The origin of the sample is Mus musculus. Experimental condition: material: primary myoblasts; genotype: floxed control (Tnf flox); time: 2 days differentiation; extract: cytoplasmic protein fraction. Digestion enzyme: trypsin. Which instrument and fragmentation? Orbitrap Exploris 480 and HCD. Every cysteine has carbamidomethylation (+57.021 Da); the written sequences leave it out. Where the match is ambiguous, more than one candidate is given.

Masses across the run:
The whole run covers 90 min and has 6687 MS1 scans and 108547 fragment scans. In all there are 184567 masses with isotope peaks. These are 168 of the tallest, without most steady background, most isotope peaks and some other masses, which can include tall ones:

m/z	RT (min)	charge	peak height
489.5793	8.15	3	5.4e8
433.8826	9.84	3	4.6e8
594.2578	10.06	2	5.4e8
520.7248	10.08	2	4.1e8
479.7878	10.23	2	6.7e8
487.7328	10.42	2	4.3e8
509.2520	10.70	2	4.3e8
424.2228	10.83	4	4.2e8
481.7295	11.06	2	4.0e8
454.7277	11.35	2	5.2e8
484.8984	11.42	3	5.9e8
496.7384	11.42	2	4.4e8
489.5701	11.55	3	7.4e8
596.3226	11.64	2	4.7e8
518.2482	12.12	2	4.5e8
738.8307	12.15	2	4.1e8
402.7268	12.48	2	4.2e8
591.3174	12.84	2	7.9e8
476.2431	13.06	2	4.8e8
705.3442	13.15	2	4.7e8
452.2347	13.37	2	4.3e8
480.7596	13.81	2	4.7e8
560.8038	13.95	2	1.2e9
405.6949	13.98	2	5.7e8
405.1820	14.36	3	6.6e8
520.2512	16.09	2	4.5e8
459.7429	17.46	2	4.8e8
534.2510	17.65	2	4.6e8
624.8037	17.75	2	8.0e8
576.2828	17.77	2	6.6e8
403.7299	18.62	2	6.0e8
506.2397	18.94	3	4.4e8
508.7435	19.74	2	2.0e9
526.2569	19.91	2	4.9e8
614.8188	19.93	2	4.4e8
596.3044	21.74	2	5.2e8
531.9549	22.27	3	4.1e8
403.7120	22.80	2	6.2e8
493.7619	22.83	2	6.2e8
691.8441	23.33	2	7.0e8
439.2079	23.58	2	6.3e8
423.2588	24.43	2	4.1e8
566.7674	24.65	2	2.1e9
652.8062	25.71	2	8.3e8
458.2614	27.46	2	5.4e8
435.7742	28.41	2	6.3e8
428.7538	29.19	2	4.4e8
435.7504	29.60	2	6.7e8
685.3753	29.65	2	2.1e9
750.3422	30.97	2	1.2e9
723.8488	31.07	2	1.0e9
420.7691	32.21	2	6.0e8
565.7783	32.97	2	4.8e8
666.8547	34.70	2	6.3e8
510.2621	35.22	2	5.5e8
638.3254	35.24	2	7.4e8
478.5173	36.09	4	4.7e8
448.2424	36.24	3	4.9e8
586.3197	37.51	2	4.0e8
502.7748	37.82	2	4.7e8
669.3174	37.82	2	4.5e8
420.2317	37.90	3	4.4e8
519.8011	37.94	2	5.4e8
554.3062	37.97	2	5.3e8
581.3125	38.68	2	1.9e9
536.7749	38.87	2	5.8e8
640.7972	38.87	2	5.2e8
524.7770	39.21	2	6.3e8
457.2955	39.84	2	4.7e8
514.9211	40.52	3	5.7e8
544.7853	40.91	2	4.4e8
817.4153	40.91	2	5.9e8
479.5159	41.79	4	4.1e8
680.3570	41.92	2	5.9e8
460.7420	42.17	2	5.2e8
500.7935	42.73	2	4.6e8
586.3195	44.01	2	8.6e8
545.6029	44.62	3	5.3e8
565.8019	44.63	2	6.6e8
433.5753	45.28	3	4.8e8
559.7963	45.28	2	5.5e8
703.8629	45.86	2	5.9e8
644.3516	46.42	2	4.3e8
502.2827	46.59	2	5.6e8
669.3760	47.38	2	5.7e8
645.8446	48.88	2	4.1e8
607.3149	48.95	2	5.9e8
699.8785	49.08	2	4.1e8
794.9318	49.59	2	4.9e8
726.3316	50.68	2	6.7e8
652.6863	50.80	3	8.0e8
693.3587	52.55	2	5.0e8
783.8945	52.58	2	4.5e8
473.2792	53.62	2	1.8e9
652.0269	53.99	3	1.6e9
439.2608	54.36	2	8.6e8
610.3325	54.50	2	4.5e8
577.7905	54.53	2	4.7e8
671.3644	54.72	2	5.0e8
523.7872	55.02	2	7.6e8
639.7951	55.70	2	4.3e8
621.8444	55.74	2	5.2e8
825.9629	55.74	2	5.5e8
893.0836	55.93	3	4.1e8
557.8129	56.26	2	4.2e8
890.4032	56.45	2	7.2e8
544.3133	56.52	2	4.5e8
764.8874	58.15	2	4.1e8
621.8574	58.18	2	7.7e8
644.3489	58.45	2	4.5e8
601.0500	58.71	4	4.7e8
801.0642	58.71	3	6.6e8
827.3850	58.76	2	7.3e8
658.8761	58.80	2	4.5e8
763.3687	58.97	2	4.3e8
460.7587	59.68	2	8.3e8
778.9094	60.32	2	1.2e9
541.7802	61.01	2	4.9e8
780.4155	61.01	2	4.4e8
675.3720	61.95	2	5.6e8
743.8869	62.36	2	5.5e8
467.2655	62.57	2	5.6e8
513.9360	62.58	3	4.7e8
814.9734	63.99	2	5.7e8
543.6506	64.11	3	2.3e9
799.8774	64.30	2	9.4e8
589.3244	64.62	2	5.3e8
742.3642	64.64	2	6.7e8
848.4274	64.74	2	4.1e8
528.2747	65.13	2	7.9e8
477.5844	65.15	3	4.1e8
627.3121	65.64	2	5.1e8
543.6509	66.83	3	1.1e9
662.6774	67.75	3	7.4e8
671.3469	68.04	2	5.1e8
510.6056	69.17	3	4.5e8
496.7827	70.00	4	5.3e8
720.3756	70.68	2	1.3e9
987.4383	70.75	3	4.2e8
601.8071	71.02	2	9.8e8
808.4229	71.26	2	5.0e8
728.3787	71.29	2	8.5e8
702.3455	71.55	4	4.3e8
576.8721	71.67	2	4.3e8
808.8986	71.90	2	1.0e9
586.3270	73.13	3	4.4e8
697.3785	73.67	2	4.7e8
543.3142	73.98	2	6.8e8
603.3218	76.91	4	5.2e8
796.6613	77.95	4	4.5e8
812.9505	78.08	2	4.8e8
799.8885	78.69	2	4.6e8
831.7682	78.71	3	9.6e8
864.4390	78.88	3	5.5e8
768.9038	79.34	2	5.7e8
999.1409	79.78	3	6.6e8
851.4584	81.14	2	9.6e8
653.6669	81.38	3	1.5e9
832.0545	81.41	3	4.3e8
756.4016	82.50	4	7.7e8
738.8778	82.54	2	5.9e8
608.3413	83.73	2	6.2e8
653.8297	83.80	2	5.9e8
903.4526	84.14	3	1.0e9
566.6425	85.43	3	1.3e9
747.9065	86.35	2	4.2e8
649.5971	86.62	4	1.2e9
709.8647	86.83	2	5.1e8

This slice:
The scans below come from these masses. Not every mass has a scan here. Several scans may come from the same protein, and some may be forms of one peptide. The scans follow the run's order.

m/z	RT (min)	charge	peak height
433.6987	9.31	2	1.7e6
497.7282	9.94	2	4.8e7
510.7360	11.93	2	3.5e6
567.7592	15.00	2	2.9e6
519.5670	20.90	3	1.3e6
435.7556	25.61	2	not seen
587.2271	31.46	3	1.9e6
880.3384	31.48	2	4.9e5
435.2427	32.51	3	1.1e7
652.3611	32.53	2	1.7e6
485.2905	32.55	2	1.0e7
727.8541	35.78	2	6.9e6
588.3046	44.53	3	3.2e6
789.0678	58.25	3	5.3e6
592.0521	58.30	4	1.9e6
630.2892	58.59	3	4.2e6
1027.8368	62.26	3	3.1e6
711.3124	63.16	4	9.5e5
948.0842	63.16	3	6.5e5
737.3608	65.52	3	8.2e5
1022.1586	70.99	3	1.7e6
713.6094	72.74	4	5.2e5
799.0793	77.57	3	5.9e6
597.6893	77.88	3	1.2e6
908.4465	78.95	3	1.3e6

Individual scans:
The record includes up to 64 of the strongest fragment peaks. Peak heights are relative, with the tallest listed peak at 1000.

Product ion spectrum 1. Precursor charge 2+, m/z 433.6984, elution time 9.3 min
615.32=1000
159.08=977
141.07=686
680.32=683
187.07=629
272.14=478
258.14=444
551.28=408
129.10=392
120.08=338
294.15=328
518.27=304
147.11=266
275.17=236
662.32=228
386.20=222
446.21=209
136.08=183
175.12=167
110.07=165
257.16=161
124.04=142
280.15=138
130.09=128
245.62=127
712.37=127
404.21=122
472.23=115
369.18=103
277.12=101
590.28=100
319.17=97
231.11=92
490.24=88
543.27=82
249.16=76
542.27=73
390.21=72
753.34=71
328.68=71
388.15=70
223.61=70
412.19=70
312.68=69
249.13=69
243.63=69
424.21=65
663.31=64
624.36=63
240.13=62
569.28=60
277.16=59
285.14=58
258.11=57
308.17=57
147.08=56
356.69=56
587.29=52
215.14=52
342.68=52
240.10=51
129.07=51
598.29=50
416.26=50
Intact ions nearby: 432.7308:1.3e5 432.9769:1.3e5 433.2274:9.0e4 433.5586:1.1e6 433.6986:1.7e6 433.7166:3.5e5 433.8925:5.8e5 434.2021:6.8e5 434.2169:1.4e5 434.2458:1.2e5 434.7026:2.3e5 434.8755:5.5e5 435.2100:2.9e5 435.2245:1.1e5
Best candidate: GEEFEQK [confident, 99%]
From: Adenylate kinase isoenzyme 1 (Ak1, Q9R0Y5)
Peak assignments:
* 159.08 = a2
* 680.32 = y5
* 187.07 = b2
* 258.14 = y2-NH3
* 551.28 = y4
* 129.10 = y1-H2O
* 120.08 = immonium F
* 147.11 = y1
* 275.17 = y2
* 662.32 = y5-H2O
* 386.20 = y3-H2O
* 257.16 = y2-H2O
* 130.09 = y1-NH3
* 404.21 = y3

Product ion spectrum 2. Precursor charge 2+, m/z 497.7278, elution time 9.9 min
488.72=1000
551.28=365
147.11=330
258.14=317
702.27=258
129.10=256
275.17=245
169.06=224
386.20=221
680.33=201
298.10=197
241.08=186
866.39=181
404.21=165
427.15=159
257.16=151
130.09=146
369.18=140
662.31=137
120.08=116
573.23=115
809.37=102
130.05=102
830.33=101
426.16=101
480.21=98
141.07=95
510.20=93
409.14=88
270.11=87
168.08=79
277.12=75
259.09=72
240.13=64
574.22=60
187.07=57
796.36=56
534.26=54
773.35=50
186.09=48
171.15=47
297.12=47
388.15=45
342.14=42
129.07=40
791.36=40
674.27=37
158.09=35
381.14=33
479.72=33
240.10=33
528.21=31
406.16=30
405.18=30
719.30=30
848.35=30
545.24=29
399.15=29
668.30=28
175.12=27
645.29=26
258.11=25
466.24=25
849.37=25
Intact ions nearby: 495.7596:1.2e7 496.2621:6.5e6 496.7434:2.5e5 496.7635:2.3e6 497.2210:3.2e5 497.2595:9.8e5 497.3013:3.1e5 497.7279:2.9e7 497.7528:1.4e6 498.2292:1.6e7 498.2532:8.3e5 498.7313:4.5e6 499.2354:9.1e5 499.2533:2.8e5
Against scan 1, this peptide measures about 128.06 Da heavier. The peaks in common include that scan's y1, y2, y3, y4 and y5.
Best candidate: QGEEFEQK [confident, 99%]
From: Adenylate kinase isoenzyme 1 (Ak1, Q9R0Y5)
Peak assignments:
* 488.72 = precursor-H2O 2+
* 551.28 = y4
* 147.11 = y1
* 258.14 = y2-NH3
* 702.27 = b6-H2O
* 129.10 = y1-H2O
* 275.17 = y2
* 169.06 = b2-NH3
* 386.20 = y3-H2O
* 680.33 = y5
* 298.10 = b3-NH3
* 241.08 = internal EE-H2O
* 866.39 = y7
* 404.21 = y3
* 427.15 = b4-NH3
* 257.16 = y2-H2O
* 130.09 = y1-NH3
* 662.31 = y5-H2O
* 120.08 = immonium F
* 573.23 = b5-H2O
* 809.37 = y6
* 830.33 = b7-H2O
* 426.16 = b4-H2O
* 168.08 = b2-H2O
* 277.12 = internal EF
* 259.09 = internal EE
* 574.22 = b5-NH3
* 187.07 = internal GE
* 534.26 = y4-NH3
* 186.09 = b2
* 297.12 = b3-H2O
* 388.15 = internal EEF-H2O
* 791.36 = y6-H2O
* 158.09 = a2
* 240.10 = internal EQ-H2O
* 406.16 = internal EEF
* 405.18 = internal FEQ
* 258.11 = internal EQ

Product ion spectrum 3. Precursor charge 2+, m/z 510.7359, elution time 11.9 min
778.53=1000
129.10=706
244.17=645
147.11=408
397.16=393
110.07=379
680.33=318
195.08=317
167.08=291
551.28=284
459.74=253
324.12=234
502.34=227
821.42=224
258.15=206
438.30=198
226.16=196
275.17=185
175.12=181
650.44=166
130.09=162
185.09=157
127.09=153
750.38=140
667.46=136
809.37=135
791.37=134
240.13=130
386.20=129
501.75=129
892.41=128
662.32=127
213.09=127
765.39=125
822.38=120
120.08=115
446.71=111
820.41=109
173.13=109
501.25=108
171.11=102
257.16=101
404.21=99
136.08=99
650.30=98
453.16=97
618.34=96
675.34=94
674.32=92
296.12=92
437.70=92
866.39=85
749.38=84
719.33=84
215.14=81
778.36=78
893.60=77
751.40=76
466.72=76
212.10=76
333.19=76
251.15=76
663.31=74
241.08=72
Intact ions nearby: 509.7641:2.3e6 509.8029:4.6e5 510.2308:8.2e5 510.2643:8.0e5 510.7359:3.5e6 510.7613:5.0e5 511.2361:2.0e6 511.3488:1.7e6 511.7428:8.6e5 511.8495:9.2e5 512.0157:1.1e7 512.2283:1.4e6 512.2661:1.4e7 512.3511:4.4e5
Relative to scan 2, this peptide measures about 26.02 Da heavier. Recurring here: scan 2's y1, y2, y3, y4, y5, y6 and y7. Moved by the same mass: that scan's b2 to 212.10.
Best candidate: [Delta:H(2)C(2)]-QGEEFEQK [tentative, 55%]
From: Adenylate kinase isoenzyme 1 (Ak1, Q9R0Y5), if the peptide is right
Peak assignments:
* 129.10 = y1-H2O
* 147.11 = y1
* 680.33 = y5
* 195.08 = b2-NH3
* 551.28 = y4
* 324.12 = b3-NH3
* 258.15 = y2-NH3
* 275.17 = y2
* 130.09 = y1-NH3
* 127.09 = a1
* 809.37 = y6
* 791.37 = y6-H2O
* 386.20 = y3-H2O
* 662.32 = y5-H2O
* 120.08 = immonium F
* 257.16 = y2-H2O
* 404.21 = y3
* 453.16 = b4-NH3
* 866.39 = y7
* 212.10 = b2
* 663.31 = y5-NH3

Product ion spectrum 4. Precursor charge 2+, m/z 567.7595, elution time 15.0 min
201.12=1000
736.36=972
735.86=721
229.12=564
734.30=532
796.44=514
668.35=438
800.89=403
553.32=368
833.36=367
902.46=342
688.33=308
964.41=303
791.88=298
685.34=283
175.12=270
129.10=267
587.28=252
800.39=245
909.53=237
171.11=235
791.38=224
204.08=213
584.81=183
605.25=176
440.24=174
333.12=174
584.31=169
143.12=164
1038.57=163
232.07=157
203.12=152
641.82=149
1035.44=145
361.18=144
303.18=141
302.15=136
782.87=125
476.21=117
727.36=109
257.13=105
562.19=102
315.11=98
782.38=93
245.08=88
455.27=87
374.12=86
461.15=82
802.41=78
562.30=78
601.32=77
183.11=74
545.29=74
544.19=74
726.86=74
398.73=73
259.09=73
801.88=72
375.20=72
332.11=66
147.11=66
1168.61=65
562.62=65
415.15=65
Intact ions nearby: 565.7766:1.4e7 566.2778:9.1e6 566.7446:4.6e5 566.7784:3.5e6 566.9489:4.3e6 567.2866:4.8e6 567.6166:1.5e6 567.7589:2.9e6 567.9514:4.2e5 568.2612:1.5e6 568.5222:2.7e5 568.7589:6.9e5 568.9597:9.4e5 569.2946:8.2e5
Best candidate: VAMVEEN[Deamidated]GER [confident, 99%]
From: NudC domain-containing protein 3 (Nudcd3, Q8R1N4)
Peak assignments:
* 734.30 = y6
* 833.36 = y7
* 964.41 = y8
* 175.12 = y1
* 171.11 = b2
* 605.25 = y5
* 143.12 = a2
* 1035.44 = y9
* 361.18 = y3
* 302.15 = b3
* 476.21 = y4

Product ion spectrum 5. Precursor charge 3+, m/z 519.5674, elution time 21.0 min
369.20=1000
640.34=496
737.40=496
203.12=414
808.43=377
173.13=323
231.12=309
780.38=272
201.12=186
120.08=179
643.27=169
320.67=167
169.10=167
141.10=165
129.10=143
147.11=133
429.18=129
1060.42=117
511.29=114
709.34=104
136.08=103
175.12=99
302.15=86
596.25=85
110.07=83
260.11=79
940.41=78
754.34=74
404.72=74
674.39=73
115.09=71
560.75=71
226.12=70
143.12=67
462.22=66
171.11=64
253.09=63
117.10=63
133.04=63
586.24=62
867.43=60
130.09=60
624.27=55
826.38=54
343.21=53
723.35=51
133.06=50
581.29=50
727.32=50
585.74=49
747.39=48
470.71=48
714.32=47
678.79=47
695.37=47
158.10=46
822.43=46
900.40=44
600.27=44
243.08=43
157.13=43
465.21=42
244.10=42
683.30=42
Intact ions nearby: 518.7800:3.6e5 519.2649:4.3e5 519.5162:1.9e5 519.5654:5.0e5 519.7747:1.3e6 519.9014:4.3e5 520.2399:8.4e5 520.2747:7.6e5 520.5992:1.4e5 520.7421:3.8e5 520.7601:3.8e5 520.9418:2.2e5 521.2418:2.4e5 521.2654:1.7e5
Best candidate: SIAPQCWNCGHAR [confident, 99%]
From: Iron-sulfur cluster co-chaperone protein HscB (Hscb, Q8K3A0)
Peak assignments:
* 173.13 = a2
* 201.12 = b2
* 643.27 = y10 2+
* 429.18 = y10 3+
* 1060.42 = y8
* 175.12 = y1
* 110.07 = immonium H
* 940.41 = b8-NH3
* 133.04 = immonium C(cam)
* 586.24 = y9-NH3 2+
* 714.32 = y6
* 678.79 = y11 2+
* 900.40 = y7
* 600.27 = y5
Likely co-fragmented peptide: MVAPPAEPAR (2+, m/z 519.78): b2 231.12, b3 302.15, y3 343.21, y6 640.34, y7 737.40, y8 808.43

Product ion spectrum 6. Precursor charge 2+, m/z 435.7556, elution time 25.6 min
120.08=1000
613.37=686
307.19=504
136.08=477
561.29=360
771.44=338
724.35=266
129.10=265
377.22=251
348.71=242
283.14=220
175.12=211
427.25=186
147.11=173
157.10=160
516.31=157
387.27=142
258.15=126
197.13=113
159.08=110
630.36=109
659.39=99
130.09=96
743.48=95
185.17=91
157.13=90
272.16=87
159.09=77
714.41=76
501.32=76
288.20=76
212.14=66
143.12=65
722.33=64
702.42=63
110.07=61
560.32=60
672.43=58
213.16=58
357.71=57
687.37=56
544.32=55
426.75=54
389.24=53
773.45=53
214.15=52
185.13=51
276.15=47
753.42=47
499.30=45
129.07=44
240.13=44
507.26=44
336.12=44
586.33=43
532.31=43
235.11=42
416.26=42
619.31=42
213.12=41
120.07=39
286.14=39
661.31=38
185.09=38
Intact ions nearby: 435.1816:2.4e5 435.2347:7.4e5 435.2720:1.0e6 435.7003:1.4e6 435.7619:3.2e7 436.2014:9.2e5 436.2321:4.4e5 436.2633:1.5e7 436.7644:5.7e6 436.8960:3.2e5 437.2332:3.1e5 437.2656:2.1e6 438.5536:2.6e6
Best candidate: VGTPEVLR [confident, 99%]
From: EH domain-containing protein 2 (Ehd2, Q8BH64)
Peak assignments:
* 613.37 = y5
* 307.19 = y5 2+
* 771.44 = y7
* 129.10 = a2
* 377.22 = y7-H2O 2+
* 348.71 = y6-H2O 2+
* 175.12 = y1
* 157.10 = b2
* 516.31 = y4
* 387.27 = y3
* 258.15 = b3
* 714.41 = y6
* 288.20 = y2
* 357.71 = y6 2+
* 426.75 = precursor-H2O 2+
* 753.42 = y7-H2O
* 240.13 = b3-H2O

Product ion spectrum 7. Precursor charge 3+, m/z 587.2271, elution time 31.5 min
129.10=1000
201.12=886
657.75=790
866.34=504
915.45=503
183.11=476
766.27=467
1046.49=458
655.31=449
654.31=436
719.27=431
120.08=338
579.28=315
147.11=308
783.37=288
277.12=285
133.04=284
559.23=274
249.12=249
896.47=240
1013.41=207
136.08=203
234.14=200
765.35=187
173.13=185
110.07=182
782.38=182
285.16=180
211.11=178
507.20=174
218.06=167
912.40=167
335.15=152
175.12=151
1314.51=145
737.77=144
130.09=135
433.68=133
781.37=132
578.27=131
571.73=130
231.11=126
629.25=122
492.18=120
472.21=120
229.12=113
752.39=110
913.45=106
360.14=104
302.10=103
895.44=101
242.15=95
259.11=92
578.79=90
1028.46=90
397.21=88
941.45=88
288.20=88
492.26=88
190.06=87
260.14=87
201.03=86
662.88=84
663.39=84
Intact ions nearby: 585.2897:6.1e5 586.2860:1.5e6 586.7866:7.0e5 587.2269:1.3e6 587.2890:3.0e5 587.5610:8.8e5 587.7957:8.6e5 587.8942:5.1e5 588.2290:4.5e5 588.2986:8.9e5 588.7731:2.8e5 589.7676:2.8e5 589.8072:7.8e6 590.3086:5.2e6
Best candidate: EVGCGDEFFCSHCR [confident, 99%]
From: a variant or close relative of Iron-sulfur cluster co-chaperone protein HscB (Hscb, Q8K3A0)
Peak assignments:
* 201.12 = a2
* 657.75 = y10 2+
* 866.34 = y6
* 766.27 = y12 2+
* 719.27 = y5
* 120.08 = immonium F
* 133.04 = immonium C(cam)
* 559.23 = y4
* 1013.41 = y7
* 110.07 = immonium H
* 211.11 = b2-H2O
* 507.20 = y7 2+
* 335.15 = y2
* 175.12 = y1
* 1314.51 = y10
* 737.77 = y11 2+
* 433.68 = y6 2+
* 571.73 = y8 2+
* 629.25 = y9 2+
* 492.18 = y11 3+
* 472.21 = y3
* 229.12 = b2
* 360.14 = y5 2+
* 302.10 = internal GDE

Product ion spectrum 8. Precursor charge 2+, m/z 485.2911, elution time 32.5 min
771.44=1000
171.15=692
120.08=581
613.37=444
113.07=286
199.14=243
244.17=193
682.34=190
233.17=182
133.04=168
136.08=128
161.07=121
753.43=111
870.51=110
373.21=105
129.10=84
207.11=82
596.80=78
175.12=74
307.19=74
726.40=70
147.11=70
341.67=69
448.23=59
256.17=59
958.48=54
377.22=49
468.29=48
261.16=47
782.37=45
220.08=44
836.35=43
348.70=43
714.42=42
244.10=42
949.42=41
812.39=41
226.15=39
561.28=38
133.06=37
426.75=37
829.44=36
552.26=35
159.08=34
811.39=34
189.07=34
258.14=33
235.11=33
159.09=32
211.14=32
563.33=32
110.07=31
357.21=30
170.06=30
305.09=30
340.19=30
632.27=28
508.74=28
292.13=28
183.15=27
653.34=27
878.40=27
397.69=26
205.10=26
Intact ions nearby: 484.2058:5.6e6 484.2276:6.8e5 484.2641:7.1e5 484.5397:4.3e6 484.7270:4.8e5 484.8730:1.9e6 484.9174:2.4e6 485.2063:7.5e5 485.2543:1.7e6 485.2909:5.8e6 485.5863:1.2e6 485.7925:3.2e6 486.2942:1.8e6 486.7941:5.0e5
Relative to scan 6, the neutral mass is about 99.07 Da heavier. Shared peaks include that scan's y1, y5, y5 2+, y6 and y7. Shifted by that mass: scan 6's b2 to 256.17 (b3 here), b3 to 357.21 (b4 here).
Best candidate: VVGTPEVLR [confident, 99%]
From: EH domain-containing protein 2 (Ehd2, Q8BH64)
Peak assignments:
* 771.44 = y7
* 171.15 = a2
* 613.37 = y5
* 199.14 = b2
* 753.43 = y7-H2O
* 870.51 = y8
* 175.12 = y1
* 307.19 = y5 2+
* 256.17 = b3
* 377.22 = y7-H2O 2+
* 348.70 = y6-H2O 2+
* 714.42 = y6
* 426.75 = y8-H2O 2+
* 159.08 = internal GT
* 258.14 = internal VGT
* 357.21 = b4

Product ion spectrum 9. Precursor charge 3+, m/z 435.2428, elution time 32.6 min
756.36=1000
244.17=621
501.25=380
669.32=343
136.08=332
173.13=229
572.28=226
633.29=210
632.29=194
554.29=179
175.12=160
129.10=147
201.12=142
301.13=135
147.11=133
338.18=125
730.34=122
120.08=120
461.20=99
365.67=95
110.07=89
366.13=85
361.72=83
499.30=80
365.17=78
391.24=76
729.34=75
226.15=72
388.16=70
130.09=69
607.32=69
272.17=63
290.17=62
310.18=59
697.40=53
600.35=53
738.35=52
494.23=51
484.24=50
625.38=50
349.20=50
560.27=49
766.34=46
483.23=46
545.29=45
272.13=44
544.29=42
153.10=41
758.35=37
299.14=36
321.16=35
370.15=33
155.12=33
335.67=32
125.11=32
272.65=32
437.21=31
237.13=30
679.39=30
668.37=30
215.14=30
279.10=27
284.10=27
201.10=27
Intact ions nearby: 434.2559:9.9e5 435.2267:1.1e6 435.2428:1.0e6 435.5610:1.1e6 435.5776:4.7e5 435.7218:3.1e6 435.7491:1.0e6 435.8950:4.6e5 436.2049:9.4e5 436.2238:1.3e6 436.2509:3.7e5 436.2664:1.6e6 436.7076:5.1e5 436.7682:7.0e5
Best candidate: LEGHGLPTNLPR [fairly confident, 90%]
From: EH domain-containing protein 2 (Ehd2, Q8BH64)
Peak assignments:
* 175.12 = y1
* 110.07 = immonium H
* 499.30 = y4
* 607.32 = b6
* 272.17 = y2
* 697.40 = y6
* 600.35 = y5
* 494.23 = b5
* 349.20 = y6 2+
* 437.21 = b4
* 679.39 = y6-H2O
* 215.14 = a2
Likely co-fragmented peptide: YHSLAPMYYR (3+, m/z 434.21): b2 301.13, y2 338.18, b3 388.16, b4 501.25, b5 572.28, y4 632.29, y5 729.34

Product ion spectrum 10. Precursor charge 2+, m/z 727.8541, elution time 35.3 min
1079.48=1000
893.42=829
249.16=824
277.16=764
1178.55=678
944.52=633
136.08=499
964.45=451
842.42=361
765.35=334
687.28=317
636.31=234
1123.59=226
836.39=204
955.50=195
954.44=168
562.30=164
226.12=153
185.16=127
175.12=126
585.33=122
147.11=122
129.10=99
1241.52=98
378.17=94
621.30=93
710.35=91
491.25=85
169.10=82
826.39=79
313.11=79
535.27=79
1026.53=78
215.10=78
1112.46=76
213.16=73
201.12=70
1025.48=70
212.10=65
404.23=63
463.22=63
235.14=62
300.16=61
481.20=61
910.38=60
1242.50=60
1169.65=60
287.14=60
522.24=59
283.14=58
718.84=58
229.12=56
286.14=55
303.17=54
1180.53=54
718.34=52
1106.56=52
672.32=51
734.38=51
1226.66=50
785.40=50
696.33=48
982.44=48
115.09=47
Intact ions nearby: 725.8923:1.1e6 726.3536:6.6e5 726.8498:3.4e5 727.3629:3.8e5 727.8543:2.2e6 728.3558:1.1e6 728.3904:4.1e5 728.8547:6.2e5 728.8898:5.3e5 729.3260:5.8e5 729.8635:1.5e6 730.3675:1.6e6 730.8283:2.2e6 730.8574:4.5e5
Best candidate: LYVDAGAETMTQR [confident, 99%]
From: Adenylate kinase isoenzyme 1 (Ak1, Q9R0Y5)
Peak assignments:
* 1079.48 = y10
* 893.42 = y8
* 249.16 = a2
* 277.16 = b2
* 1178.55 = y11
* 136.08 = immonium Y
* 964.45 = y9
* 765.35 = y6
* 636.31 = y5
* 836.39 = y7
* 175.12 = y1
* 378.17 = internal YVD
* 491.25 = b4
* 535.27 = y4
* 215.10 = internal VD
* 404.23 = y3
* 718.84 = precursor-H2O 2+
* 286.14 = internal VDA
* 303.17 = y2

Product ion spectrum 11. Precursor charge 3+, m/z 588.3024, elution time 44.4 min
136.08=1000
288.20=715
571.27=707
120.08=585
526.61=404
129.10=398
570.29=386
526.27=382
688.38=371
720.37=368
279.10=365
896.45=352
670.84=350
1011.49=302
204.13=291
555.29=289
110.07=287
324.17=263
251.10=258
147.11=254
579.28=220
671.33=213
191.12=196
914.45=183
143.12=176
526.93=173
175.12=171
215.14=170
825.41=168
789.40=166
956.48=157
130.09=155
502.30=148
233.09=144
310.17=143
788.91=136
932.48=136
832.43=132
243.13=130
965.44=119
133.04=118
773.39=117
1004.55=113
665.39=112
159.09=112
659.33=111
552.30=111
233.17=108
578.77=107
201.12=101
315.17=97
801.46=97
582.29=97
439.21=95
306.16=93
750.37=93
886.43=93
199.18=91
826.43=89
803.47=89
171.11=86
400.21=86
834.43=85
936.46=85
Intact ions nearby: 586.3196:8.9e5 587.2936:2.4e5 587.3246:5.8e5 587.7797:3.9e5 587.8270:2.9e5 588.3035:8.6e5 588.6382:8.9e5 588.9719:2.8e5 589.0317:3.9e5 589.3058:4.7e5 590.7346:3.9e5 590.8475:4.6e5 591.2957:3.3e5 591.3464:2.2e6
Best candidate: none found

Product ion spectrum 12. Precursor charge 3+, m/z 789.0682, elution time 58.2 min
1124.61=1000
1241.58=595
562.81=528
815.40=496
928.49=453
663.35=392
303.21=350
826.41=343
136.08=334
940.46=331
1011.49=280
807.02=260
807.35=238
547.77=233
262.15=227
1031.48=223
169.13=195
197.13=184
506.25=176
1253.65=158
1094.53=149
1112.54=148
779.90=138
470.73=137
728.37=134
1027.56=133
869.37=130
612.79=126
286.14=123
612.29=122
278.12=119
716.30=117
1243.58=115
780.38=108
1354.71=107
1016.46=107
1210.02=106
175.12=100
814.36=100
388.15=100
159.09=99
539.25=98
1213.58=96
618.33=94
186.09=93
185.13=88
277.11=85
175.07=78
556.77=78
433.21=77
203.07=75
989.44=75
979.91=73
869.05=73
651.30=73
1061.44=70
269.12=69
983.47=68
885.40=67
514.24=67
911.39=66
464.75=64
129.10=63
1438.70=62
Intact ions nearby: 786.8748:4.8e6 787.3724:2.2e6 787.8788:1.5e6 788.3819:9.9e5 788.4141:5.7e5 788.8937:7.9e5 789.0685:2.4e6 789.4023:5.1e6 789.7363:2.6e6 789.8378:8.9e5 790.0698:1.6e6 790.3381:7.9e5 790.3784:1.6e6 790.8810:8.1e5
Best candidate: RLETYYNATEPVISFYDKR [confident, 99%]
From: Adenylate kinase isoenzyme 1 (Ak1, Q9R0Y5)
Peak assignments:
* 1124.61 = y9
* 1241.58 = b10
* 562.81 = y9 2+
* 815.40 = y6
* 928.49 = y7
* 663.35 = b5
* 303.21 = y2
* 826.41 = b6
* 136.08 = immonium Y
* 940.46 = b7
* 1011.49 = b8
* 547.77 = b9-H2O 2+
* 169.13 = internal PV-CO
* 197.13 = internal PV
* 506.25 = b8 2+
* 1253.65 = y10
* 1094.53 = b9-H2O
* 1112.54 = b9
* 470.73 = b7 2+
* 728.37 = y5
* 1027.56 = y8
* 612.79 = b10-NH3 2+
* 612.29 = b10-H2O 2+
* 278.12 = internal YN
* 1354.71 = y11
* 175.12 = y1
* 1213.58 = a10
* 618.33 = y10-H2O 2+
* 186.09 = internal NA
* 556.77 = b9 2+
* 464.75 = y7 2+
Likely co-fragmented peptide: DSGQYWPSIYHTMASPCSAMAYHHDSR (4+, m/z 789.59): b2 203.07, y2 262.15, b4 388.15, y4 514.24, y6 814.36, y7 885.40

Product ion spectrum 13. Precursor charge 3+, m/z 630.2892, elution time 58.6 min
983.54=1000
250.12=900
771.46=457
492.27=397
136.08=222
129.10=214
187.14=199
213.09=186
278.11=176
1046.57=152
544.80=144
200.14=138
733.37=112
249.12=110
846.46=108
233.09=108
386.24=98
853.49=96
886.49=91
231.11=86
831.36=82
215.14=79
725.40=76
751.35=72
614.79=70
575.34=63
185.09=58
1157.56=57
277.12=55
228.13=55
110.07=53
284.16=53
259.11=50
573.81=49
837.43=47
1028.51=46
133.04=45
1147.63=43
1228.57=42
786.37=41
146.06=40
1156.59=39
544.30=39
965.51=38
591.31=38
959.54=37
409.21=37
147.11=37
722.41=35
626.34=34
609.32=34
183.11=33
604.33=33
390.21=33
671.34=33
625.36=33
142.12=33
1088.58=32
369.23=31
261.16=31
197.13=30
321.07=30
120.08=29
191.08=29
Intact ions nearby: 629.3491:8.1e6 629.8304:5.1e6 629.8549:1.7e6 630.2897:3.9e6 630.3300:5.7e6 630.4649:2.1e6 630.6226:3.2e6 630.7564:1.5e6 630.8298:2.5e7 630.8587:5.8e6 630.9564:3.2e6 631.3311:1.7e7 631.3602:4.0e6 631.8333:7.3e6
Best candidate: NLCCLAEELCHVQSR [fairly confident, 90%]
From: Stimulator of interferon genes protein (Sting1, Q3TBT3)
Peak assignments:
* 200.14 = a2
* 831.36 = y13 2+
* 751.35 = y12 2+
* 614.79 = y10 2+
* 228.13 = b2
* 110.07 = immonium H
* 1028.51 = y8
* 133.04 = immonium C(cam)
* 1228.57 = y10
* 786.37 = y6
* 626.34 = y5
* 390.21 = y3
* 671.34 = y11 2+
Likely co-fragmented peptide: LTSLLEETLNK (2+, m/z 630.86): y1 147.11, b2 215.14, y2 261.16, y5 604.33, y6 733.37, y7 846.46, y8 959.54, y9 1046.57

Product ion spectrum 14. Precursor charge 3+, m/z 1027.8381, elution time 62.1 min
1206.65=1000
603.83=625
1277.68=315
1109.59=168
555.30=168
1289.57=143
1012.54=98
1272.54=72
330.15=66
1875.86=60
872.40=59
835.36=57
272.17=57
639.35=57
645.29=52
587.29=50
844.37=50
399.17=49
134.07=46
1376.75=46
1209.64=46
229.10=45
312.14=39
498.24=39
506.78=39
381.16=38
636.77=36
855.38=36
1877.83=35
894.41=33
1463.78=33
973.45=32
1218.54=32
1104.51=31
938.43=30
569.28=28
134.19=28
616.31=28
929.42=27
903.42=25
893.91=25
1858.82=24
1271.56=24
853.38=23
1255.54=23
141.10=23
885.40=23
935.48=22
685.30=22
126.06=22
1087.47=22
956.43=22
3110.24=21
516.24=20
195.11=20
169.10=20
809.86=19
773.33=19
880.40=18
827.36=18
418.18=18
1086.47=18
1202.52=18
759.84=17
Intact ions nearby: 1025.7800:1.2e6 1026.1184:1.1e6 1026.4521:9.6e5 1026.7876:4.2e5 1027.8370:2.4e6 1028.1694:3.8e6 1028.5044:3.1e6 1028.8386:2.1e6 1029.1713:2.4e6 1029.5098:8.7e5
Best candidate: QEEKEEVTMNAPMTSVAPPPSVLSQEPR [fairly confident, 90%]
From: Stimulator of interferon genes protein (Sting1, Q3TBT3)
Peak assignments:
* 1206.65 = y11
* 603.83 = y11 2+
* 1277.68 = y12
* 1109.59 = y10
* 555.30 = y10 2+
* 1289.57 = b11
* 1012.54 = y9
* 1272.54 = b11-NH3
* 330.15 = internal PMT
* 1875.86 = b17
* 872.40 = b7
* 272.17 = y2
* 639.35 = y12 2+
* 645.29 = b11 2+
* 587.29 = internal PMTSVA
* 844.37 = b15-H2O 2+
* 1376.75 = y13
* 229.10 = internal PM
* 312.14 = internal PMT-H2O
* 506.78 = y9 2+
* 636.77 = b11-NH3 2+
* 855.38 = b7-NH3
* 894.41 = b16-H2O 2+ M+1
* 1463.78 = y14
* 973.45 = b8
* 1218.54 = b10
* 938.43 = b17 2+
* 616.31 = y5
* 929.42 = b17-H2O 2+
* 893.91 = b16-H2O 2+
* 1858.82 = b17-NH3
* 1271.56 = b11-H2O
* 853.38 = b15 2+
* 141.10 = internal AP-CO
* 685.30 = b12-NH3 2+
* 1087.47 = b9-H2O M+1
* 956.43 = b8-NH3
* 195.11 = internal PP
* 169.10 = internal AP
* 809.86 = b14 2+
* 773.33 = b6
* 1086.47 = b9-H2O

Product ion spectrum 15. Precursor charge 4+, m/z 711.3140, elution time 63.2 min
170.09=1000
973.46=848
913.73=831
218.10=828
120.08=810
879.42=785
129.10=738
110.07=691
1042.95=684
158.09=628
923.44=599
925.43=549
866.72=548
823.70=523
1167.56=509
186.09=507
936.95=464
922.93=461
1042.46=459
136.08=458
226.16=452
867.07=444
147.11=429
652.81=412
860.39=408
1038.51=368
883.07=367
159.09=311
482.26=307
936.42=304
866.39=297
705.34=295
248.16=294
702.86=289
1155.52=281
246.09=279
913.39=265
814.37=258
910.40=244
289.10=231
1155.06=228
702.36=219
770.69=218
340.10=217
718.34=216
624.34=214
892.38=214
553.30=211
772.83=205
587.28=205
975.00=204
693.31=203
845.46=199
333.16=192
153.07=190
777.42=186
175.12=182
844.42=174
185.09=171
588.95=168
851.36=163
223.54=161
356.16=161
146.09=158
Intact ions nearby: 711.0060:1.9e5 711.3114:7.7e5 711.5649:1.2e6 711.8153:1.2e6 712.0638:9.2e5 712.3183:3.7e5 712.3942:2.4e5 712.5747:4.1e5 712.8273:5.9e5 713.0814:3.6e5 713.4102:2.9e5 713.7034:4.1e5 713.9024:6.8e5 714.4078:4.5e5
Best candidate: NMQCPKPDCMYLHELGDEAASFTK [confident, 99%]
From: CCR4-NOT transcription complex subunit 4 (Cnot4, Q8BT14)
Peak assignments:
* 218.10 = a2
* 120.08 = immonium F
* 129.10 = y1-H2O
* 110.07 = immonium H
* 925.43 = y9
* 866.72 = y22 3+ M+1
* 823.70 = y21 3+
* 1167.56 = y11
* 1042.46 = y18 2+
* 136.08 = immonium Y
* 147.11 = y1
* 652.81 = y12 2+
* 1038.51 = y10
* 482.26 = y4
* 936.42 = y16 2+
* 866.39 = y22 3+
* 248.16 = y2
* 246.09 = b2
* 624.34 = y6
* 553.30 = y5
* 851.36 = y8-NH3

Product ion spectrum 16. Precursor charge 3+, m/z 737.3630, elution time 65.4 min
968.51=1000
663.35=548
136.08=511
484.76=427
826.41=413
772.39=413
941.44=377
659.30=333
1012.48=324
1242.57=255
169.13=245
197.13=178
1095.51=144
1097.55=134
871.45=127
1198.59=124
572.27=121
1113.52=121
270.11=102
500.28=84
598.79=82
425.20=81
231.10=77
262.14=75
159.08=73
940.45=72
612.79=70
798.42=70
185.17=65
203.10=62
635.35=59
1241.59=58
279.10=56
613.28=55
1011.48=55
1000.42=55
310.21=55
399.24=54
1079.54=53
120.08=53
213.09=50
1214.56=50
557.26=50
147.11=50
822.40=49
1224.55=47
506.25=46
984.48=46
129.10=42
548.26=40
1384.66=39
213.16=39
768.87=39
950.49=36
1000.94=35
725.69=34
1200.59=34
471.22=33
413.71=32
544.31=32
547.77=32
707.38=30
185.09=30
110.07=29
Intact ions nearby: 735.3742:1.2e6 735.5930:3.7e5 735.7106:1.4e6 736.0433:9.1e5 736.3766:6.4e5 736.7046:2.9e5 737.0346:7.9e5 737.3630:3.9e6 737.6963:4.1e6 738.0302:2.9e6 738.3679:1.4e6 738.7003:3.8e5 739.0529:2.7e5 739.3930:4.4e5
Best candidate: RLETYYN[Deamidated]ATEPVISFYDK [confident, 99%]
From: Adenylate kinase isoenzyme 1 (Ak1, Q9R0Y5)
Peak assignments:
* 968.51 = y8
* 663.35 = b5
* 136.08 = immonium Y
* 484.76 = y8 2+
* 826.41 = b6
* 772.39 = y6
* 941.44 = b7
* 659.30 = y5
* 1012.48 = b8
* 1242.57 = b10
* 169.13 = internal PV-CO
* 197.13 = internal PV
* 1095.51 = b9-H2O
* 1097.55 = y9
* 871.45 = y7
* 1198.59 = y10
* 572.27 = y4
* 1113.52 = b9
* 500.28 = b4
* 425.20 = y3
* 231.10 = internal ET
* 262.14 = y2
* 612.79 = b10-H2O 2+
* 798.42 = a6
* 185.17 = internal VI-CO
* 203.10 = internal ET-CO
* 635.35 = a5
* 279.10 = internal YN[Deamidated]
* 613.28 = b10-NH3 2+
* 310.21 = internal PVI
* 399.24 = b3
* 1079.54 = y9-H2O
* 120.08 = immonium F
* 213.09 = internal ET-H2O
* 557.26 = b9 2+
* 147.11 = y1
* 1224.55 = b10-H2O
* 984.48 = a8
* 129.10 = y1-H2O
* 548.26 = b9-H2O 2+
* 1384.66 = y12
* 213.16 = internal VI
* 471.22 = b7 2+
* 413.71 = b6 2+
* 544.31 = internal PVISF
* 707.38 = internal PVISFY

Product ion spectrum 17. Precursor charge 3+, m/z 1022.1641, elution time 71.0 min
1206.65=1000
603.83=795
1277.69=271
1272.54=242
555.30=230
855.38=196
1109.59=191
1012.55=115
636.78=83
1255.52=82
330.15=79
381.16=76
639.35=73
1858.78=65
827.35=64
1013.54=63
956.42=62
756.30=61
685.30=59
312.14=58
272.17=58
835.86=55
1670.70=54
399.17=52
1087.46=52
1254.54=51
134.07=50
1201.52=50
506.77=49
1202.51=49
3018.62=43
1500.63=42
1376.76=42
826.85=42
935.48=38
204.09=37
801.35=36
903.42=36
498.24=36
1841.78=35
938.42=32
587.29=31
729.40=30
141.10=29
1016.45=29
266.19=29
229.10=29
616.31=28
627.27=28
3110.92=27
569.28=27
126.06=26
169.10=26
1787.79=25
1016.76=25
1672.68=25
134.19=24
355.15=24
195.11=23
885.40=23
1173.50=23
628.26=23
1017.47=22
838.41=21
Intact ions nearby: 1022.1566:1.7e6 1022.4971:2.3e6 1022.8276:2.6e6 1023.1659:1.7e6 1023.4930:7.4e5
Against scan 14, the neutral mass is about 17.02 Da lighter. Recurring here: that scan's y9 2+, y10, y10 2+, y11, y11 2+, y12, y12 2+ and y13. Shifted by that mass: scan 14's b6 to 756.30, b7 to 855.38, b8 to 956.42, b10 to 1201.52, b11 to 1272.54.
Best candidate: [Gln->pyro-Glu]-QEEKEEVTMNAPMTSVAPPPSVLSQEPR [confident, 99%]
From: Stimulator of interferon genes protein (Sting1, Q3TBT3)
Peak assignments:
* 1206.65 = y11
* 603.83 = y11 2+
* 1277.69 = y12
* 1272.54 = b11
* 555.30 = y10 2+
* 855.38 = b7
* 1109.59 = y10
* 1012.55 = y9
* 636.78 = b11 2+
* 1255.52 = b11-NH3
* 330.15 = internal PMT
* 639.35 = y12 2+
* 1858.78 = b17
* 956.42 = b8
* 756.30 = b6
* 685.30 = b12 2+
* 312.14 = internal PMT-H2O
* 272.17 = y2
* 835.86 = b15-H2O 2+
* 1670.70 = b15-H2O
* 1087.46 = b9
* 1254.54 = b11-H2O
* 1201.52 = b10
* 506.77 = y9 2+
* 1500.63 = b13
* 1376.76 = y13
* 801.35 = b14 2+
* 1841.78 = b17-NH3
* 938.42 = b8-H2O
* 587.29 = internal PMTSVA
* 729.40 = y6
* 141.10 = internal AP-CO
* 229.10 = internal PM
* 616.31 = y5
* 627.27 = b5
* 169.10 = internal AP
* 1787.79 = b16
* 195.11 = internal PP
* 885.40 = b16-H2O 2+
* 628.26 = b11-NH3 2+

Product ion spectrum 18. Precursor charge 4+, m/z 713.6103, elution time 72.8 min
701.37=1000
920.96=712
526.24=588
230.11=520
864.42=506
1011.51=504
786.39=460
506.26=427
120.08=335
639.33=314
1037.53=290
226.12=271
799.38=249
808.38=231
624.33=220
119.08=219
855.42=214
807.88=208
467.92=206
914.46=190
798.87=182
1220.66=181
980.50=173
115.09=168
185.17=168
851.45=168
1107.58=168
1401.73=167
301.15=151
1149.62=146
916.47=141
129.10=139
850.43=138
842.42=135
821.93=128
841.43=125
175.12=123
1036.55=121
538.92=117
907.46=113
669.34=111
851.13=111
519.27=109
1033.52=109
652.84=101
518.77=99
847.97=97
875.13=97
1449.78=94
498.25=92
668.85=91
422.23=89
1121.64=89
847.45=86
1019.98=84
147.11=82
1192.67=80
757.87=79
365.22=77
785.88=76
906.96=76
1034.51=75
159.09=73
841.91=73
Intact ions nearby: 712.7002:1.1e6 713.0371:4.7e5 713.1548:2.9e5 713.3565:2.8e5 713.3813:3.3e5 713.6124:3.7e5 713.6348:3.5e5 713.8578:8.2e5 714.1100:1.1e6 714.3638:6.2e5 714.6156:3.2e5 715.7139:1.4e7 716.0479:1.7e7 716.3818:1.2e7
Best candidate: KYHQFIVECHGNTLLPQFLGMYR [fairly confident, 90%]
From: Phosphatidylinositol 5-phosphate 4-kinase type-2 beta (Pip4k2b, Q80XI4)
Peak assignments:
* 920.96 = b15 2+
* 526.24 = y4
* 864.42 = b14 2+
* 1011.51 = y8
* 786.39 = y6
* 506.26 = y8 2+
* 120.08 = immonium F
* 639.33 = y5
* 226.12 = internal PQ
* 799.38 = b13-H2O 2+ M+1
* 808.38 = b13 2+ M+1
* 855.42 = b14-H2O 2+
* 807.88 = b13 2+
* 914.46 = y7
* 798.87 = b13-H2O 2+
* 175.12 = y1
* 538.92 = b13 3+
* 1033.52 = b17 2+
Likely co-fragmented peptide: TQAPSLRPLEENIPGPLGPISQHGWR (4+, m/z 713.38): b2 230.11, b3 301.15, y8 980.50, y9 1037.53, y13 1401.73, b13 1449.78

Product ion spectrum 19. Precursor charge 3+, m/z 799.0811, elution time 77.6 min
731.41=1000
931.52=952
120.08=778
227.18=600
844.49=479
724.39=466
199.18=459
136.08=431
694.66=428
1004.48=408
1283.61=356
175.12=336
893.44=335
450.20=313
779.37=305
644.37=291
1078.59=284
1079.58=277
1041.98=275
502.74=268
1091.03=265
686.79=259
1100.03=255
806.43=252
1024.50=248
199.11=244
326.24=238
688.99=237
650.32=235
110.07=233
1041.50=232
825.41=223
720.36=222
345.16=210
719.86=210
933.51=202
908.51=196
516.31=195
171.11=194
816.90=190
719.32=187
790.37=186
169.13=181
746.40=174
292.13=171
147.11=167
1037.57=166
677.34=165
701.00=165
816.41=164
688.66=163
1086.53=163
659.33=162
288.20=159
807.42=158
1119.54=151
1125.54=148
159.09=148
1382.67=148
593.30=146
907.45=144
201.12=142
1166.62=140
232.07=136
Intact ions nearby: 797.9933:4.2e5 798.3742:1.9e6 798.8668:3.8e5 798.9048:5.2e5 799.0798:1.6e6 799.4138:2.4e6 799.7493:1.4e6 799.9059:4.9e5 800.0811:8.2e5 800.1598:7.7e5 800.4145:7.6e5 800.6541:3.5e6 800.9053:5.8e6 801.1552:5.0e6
Best candidate: LIVYQEPTDGNSFSLSQEVLR [confident, 99%]
From: Stimulator of interferon genes protein (Sting1, Q3TBT3)
Peak assignments:
* 731.41 = y6
* 931.52 = y8
* 120.08 = immonium F
* 227.18 = b2
* 844.49 = y7
* 199.18 = a2
* 136.08 = immonium Y
* 175.12 = y1
* 644.37 = y5
* 1078.59 = y9
* 326.24 = b3
* 825.41 = y15 2+
* 516.31 = y4
* 816.90 = y15-NH3 2+
* 746.40 = b6
* 816.41 = y15-H2O 2+
* 288.20 = y2
Likely co-fragmented peptide: ACLISLGYDIGNDPQGEAEFAR (3+, m/z 799.38): b2 232.07, b3 345.16, y5 593.30, y7 779.37, y9 1004.48

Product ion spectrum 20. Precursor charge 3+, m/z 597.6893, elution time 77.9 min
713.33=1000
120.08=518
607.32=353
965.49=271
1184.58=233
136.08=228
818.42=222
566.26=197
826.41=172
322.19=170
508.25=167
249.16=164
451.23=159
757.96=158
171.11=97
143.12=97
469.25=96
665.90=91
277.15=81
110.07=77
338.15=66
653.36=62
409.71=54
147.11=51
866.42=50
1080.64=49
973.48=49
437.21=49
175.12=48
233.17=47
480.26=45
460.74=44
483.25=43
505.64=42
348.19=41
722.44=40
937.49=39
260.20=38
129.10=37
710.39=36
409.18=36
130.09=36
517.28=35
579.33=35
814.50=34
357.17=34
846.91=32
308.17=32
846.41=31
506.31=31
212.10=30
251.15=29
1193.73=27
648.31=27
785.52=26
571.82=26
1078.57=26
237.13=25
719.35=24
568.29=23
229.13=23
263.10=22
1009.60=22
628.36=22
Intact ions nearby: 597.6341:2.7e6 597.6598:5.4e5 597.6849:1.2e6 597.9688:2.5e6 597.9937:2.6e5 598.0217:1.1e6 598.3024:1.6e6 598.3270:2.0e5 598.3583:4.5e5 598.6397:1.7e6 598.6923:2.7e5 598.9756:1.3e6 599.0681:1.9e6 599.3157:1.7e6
Best candidate: YLALHLASHELGLLLK [confident, 99%]
From: Stimulator of interferon genes protein (Sting1, Q3TBT3)
Peak assignments:
* 136.08 = immonium Y
* 322.19 = internal ALH
* 249.16 = a2
* 757.96 = y14 2+
* 665.90 = y12 2+
* 277.15 = b2
* 110.07 = immonium H
* 653.36 = b12 2+
* 147.11 = y1
* 1080.64 = y10
* 437.21 = internal HELG
* 505.64 = y14 3+
* 348.19 = b3
* 722.44 = y13 2+
* 260.20 = y2
* 129.10 = y1-H2O
* 130.09 = y1-NH3
* 814.50 = y15 2+
* 1193.73 = y11
* 785.52 = y7
* 568.29 = b10 2+
* 1009.60 = y9

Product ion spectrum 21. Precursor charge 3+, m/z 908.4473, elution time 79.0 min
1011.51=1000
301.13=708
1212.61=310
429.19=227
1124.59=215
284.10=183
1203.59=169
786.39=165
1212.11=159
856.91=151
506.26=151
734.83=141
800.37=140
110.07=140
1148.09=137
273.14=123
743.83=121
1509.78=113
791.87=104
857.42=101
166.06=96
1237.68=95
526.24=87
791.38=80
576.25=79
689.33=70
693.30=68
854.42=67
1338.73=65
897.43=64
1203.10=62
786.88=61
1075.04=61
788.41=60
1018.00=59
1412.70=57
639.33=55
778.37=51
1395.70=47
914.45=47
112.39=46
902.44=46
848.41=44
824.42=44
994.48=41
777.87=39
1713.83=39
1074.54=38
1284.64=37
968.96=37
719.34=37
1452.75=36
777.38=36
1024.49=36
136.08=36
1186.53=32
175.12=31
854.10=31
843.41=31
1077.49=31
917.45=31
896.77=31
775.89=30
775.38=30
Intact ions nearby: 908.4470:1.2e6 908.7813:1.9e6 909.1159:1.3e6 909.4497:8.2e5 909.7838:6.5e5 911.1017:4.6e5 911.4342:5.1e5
Relative to scan 18, the neutral mass is about 128.09 Da lighter. Recurring here: that scan's y1, y4, y5, y6, y7, y8 and y8 2+. Shifted by that mass, divided by the ion's charge: that scan's b13 2+ to 743.83 (b12 2+ here), b14 2+ to 800.37 (b13 2+ here), b15 2+ to 856.91 (b14 2+ here).
Best candidate: YHQFIVECHGNTLLPQFLGMYR [confident, 99%]
From: Phosphatidylinositol 5-phosphate 4-kinase type-2 beta (Pip4k2b, Q80XI4)
Peak assignments:
* 1011.51 = y8
* 301.13 = b2
* 1212.61 = y20 2+ M+1
* 429.19 = b3
* 1124.59 = y9
* 1203.59 = y20-NH3 2+
* 786.39 = y6
* 1212.11 = y20 2+
* 856.91 = b14 2+
* 506.26 = y8 2+
* 734.83 = b12-H2O 2+
* 800.37 = b13 2+
* 110.07 = immonium H
* 1148.09 = y19 2+
* 273.14 = a2
* 743.83 = b12 2+
* 1509.78 = y13
* 791.87 = b13-NH3 2+
* 1237.68 = y10
* 526.24 = y4
* 791.38 = b13-H2O 2+
* 576.25 = b4
* 689.33 = b5
* 693.30 = b11 2+
* 1338.73 = y11
* 897.43 = y7-NH3
* 1203.10 = y20-H2O 2+
* 1075.04 = y18 2+ M+1
* 788.41 = b6
* 1018.00 = y17 2+
* 639.33 = y5
* 914.45 = y7
* 902.44 = precursor-H2O 3+
* 848.41 = b14-NH3 2+
* 994.48 = y8-NH3
* 1074.54 = y18 2+
* 1452.75 = y12
* 136.08 = immonium Y
* 175.12 = y1
* 1077.49 = b8
* 917.45 = b7

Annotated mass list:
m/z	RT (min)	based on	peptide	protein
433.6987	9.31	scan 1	GEEFEQK	Ak1
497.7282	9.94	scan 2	QGEEFEQK	Ak1
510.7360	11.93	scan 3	[Delta:H(2)C(2)]-QGEEFEQK (uncertain)	Ak1, if the peptide is right
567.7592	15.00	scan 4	VAMVEEN[Deamidated]GER	Nudcd3
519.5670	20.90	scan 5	SIAPQCWNCGHAR	Hscb
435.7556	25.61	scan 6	VGTPEVLR	Ehd2
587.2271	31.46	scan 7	EVGCGDEFFCSHCR	a variant or close relative of Hscb
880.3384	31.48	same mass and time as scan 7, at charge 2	EVGCGDEFFCSHCR	a variant or close relative of Hscb
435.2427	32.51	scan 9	LEGHGLPTNLPR	Ehd2
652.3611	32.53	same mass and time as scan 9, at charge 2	LEGHGLPTNLPR	Ehd2
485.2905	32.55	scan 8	VVGTPEVLR	Ehd2
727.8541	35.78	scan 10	LYVDAGAETMTQR	Ak1
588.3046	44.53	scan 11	unlabelled	-
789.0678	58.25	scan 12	RLETYYNATEPVISFYDKR	Ak1
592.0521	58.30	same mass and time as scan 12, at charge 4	RLETYYNATEPVISFYDKR	Ak1
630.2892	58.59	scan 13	NLCCLAEELCHVQSR	Sting1
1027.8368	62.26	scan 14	QEEKEEVTMNAPMTSVAPPPSVLSQEPR	Sting1
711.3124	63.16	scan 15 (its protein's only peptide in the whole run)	NMQCPKPDCMYLHELGDEAASFTK	Cnot4 (rests on one peptide)
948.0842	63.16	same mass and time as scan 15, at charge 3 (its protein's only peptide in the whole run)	NMQCPKPDCMYLHELGDEAASFTK	Cnot4 (rests on one peptide)
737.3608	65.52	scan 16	RLETYYN[Deamidated]ATEPVISFYDK	Ak1
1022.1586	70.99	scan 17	[Gln->pyro-Glu]-QEEKEEVTMNAPMTSVAPPPSVLSQEPR	Sting1
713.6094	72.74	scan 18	KYHQFIVECHGNTLLPQFLGMYR	Pip4k2b
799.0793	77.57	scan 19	LIVYQEPTDGNSFSLSQEVLR	Sting1
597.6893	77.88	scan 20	YLALHLASHELGLLLK	Sting1
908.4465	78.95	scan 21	YHQFIVECHGNTLLPQFLGMYR	Pip4k2b

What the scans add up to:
- Scans 1, 2, 10, 12 and 16: 5 peptides of Adenylate kinase isoenzyme 1 (Ak1, Q9R0Y5). These scans cover residues 101-108, 116-128 and 149-167 of its 194 residues. Scan 3 may belong here too.
- Scans 5 and 7: 2 peptides of Iron-sulfur cluster co-chaperone protein HscB (Hscb, Q8K3A0) or of its close relatives.
- Scans 6, 8 and 9: 3 peptides of EH domain-containing protein 2 (Ehd2, Q8BH64). These scans cover residues 243-251 and 517-528 of its 543 residues.
- Scans 13, 14, 17, 19 and 20: 4 peptides of Stimulator of interferon genes protein (Sting1, Q3TBT3). These scans cover residues 46-76, 310-330 and 334-361 of its 378 residues.
- Scans 18 and 21: 2 peptides of Phosphatidylinositol 5-phosphate 4-kinase type-2 beta (Pip4k2b, Q80XI4). These scans cover residues 166-188 of its 416 residues.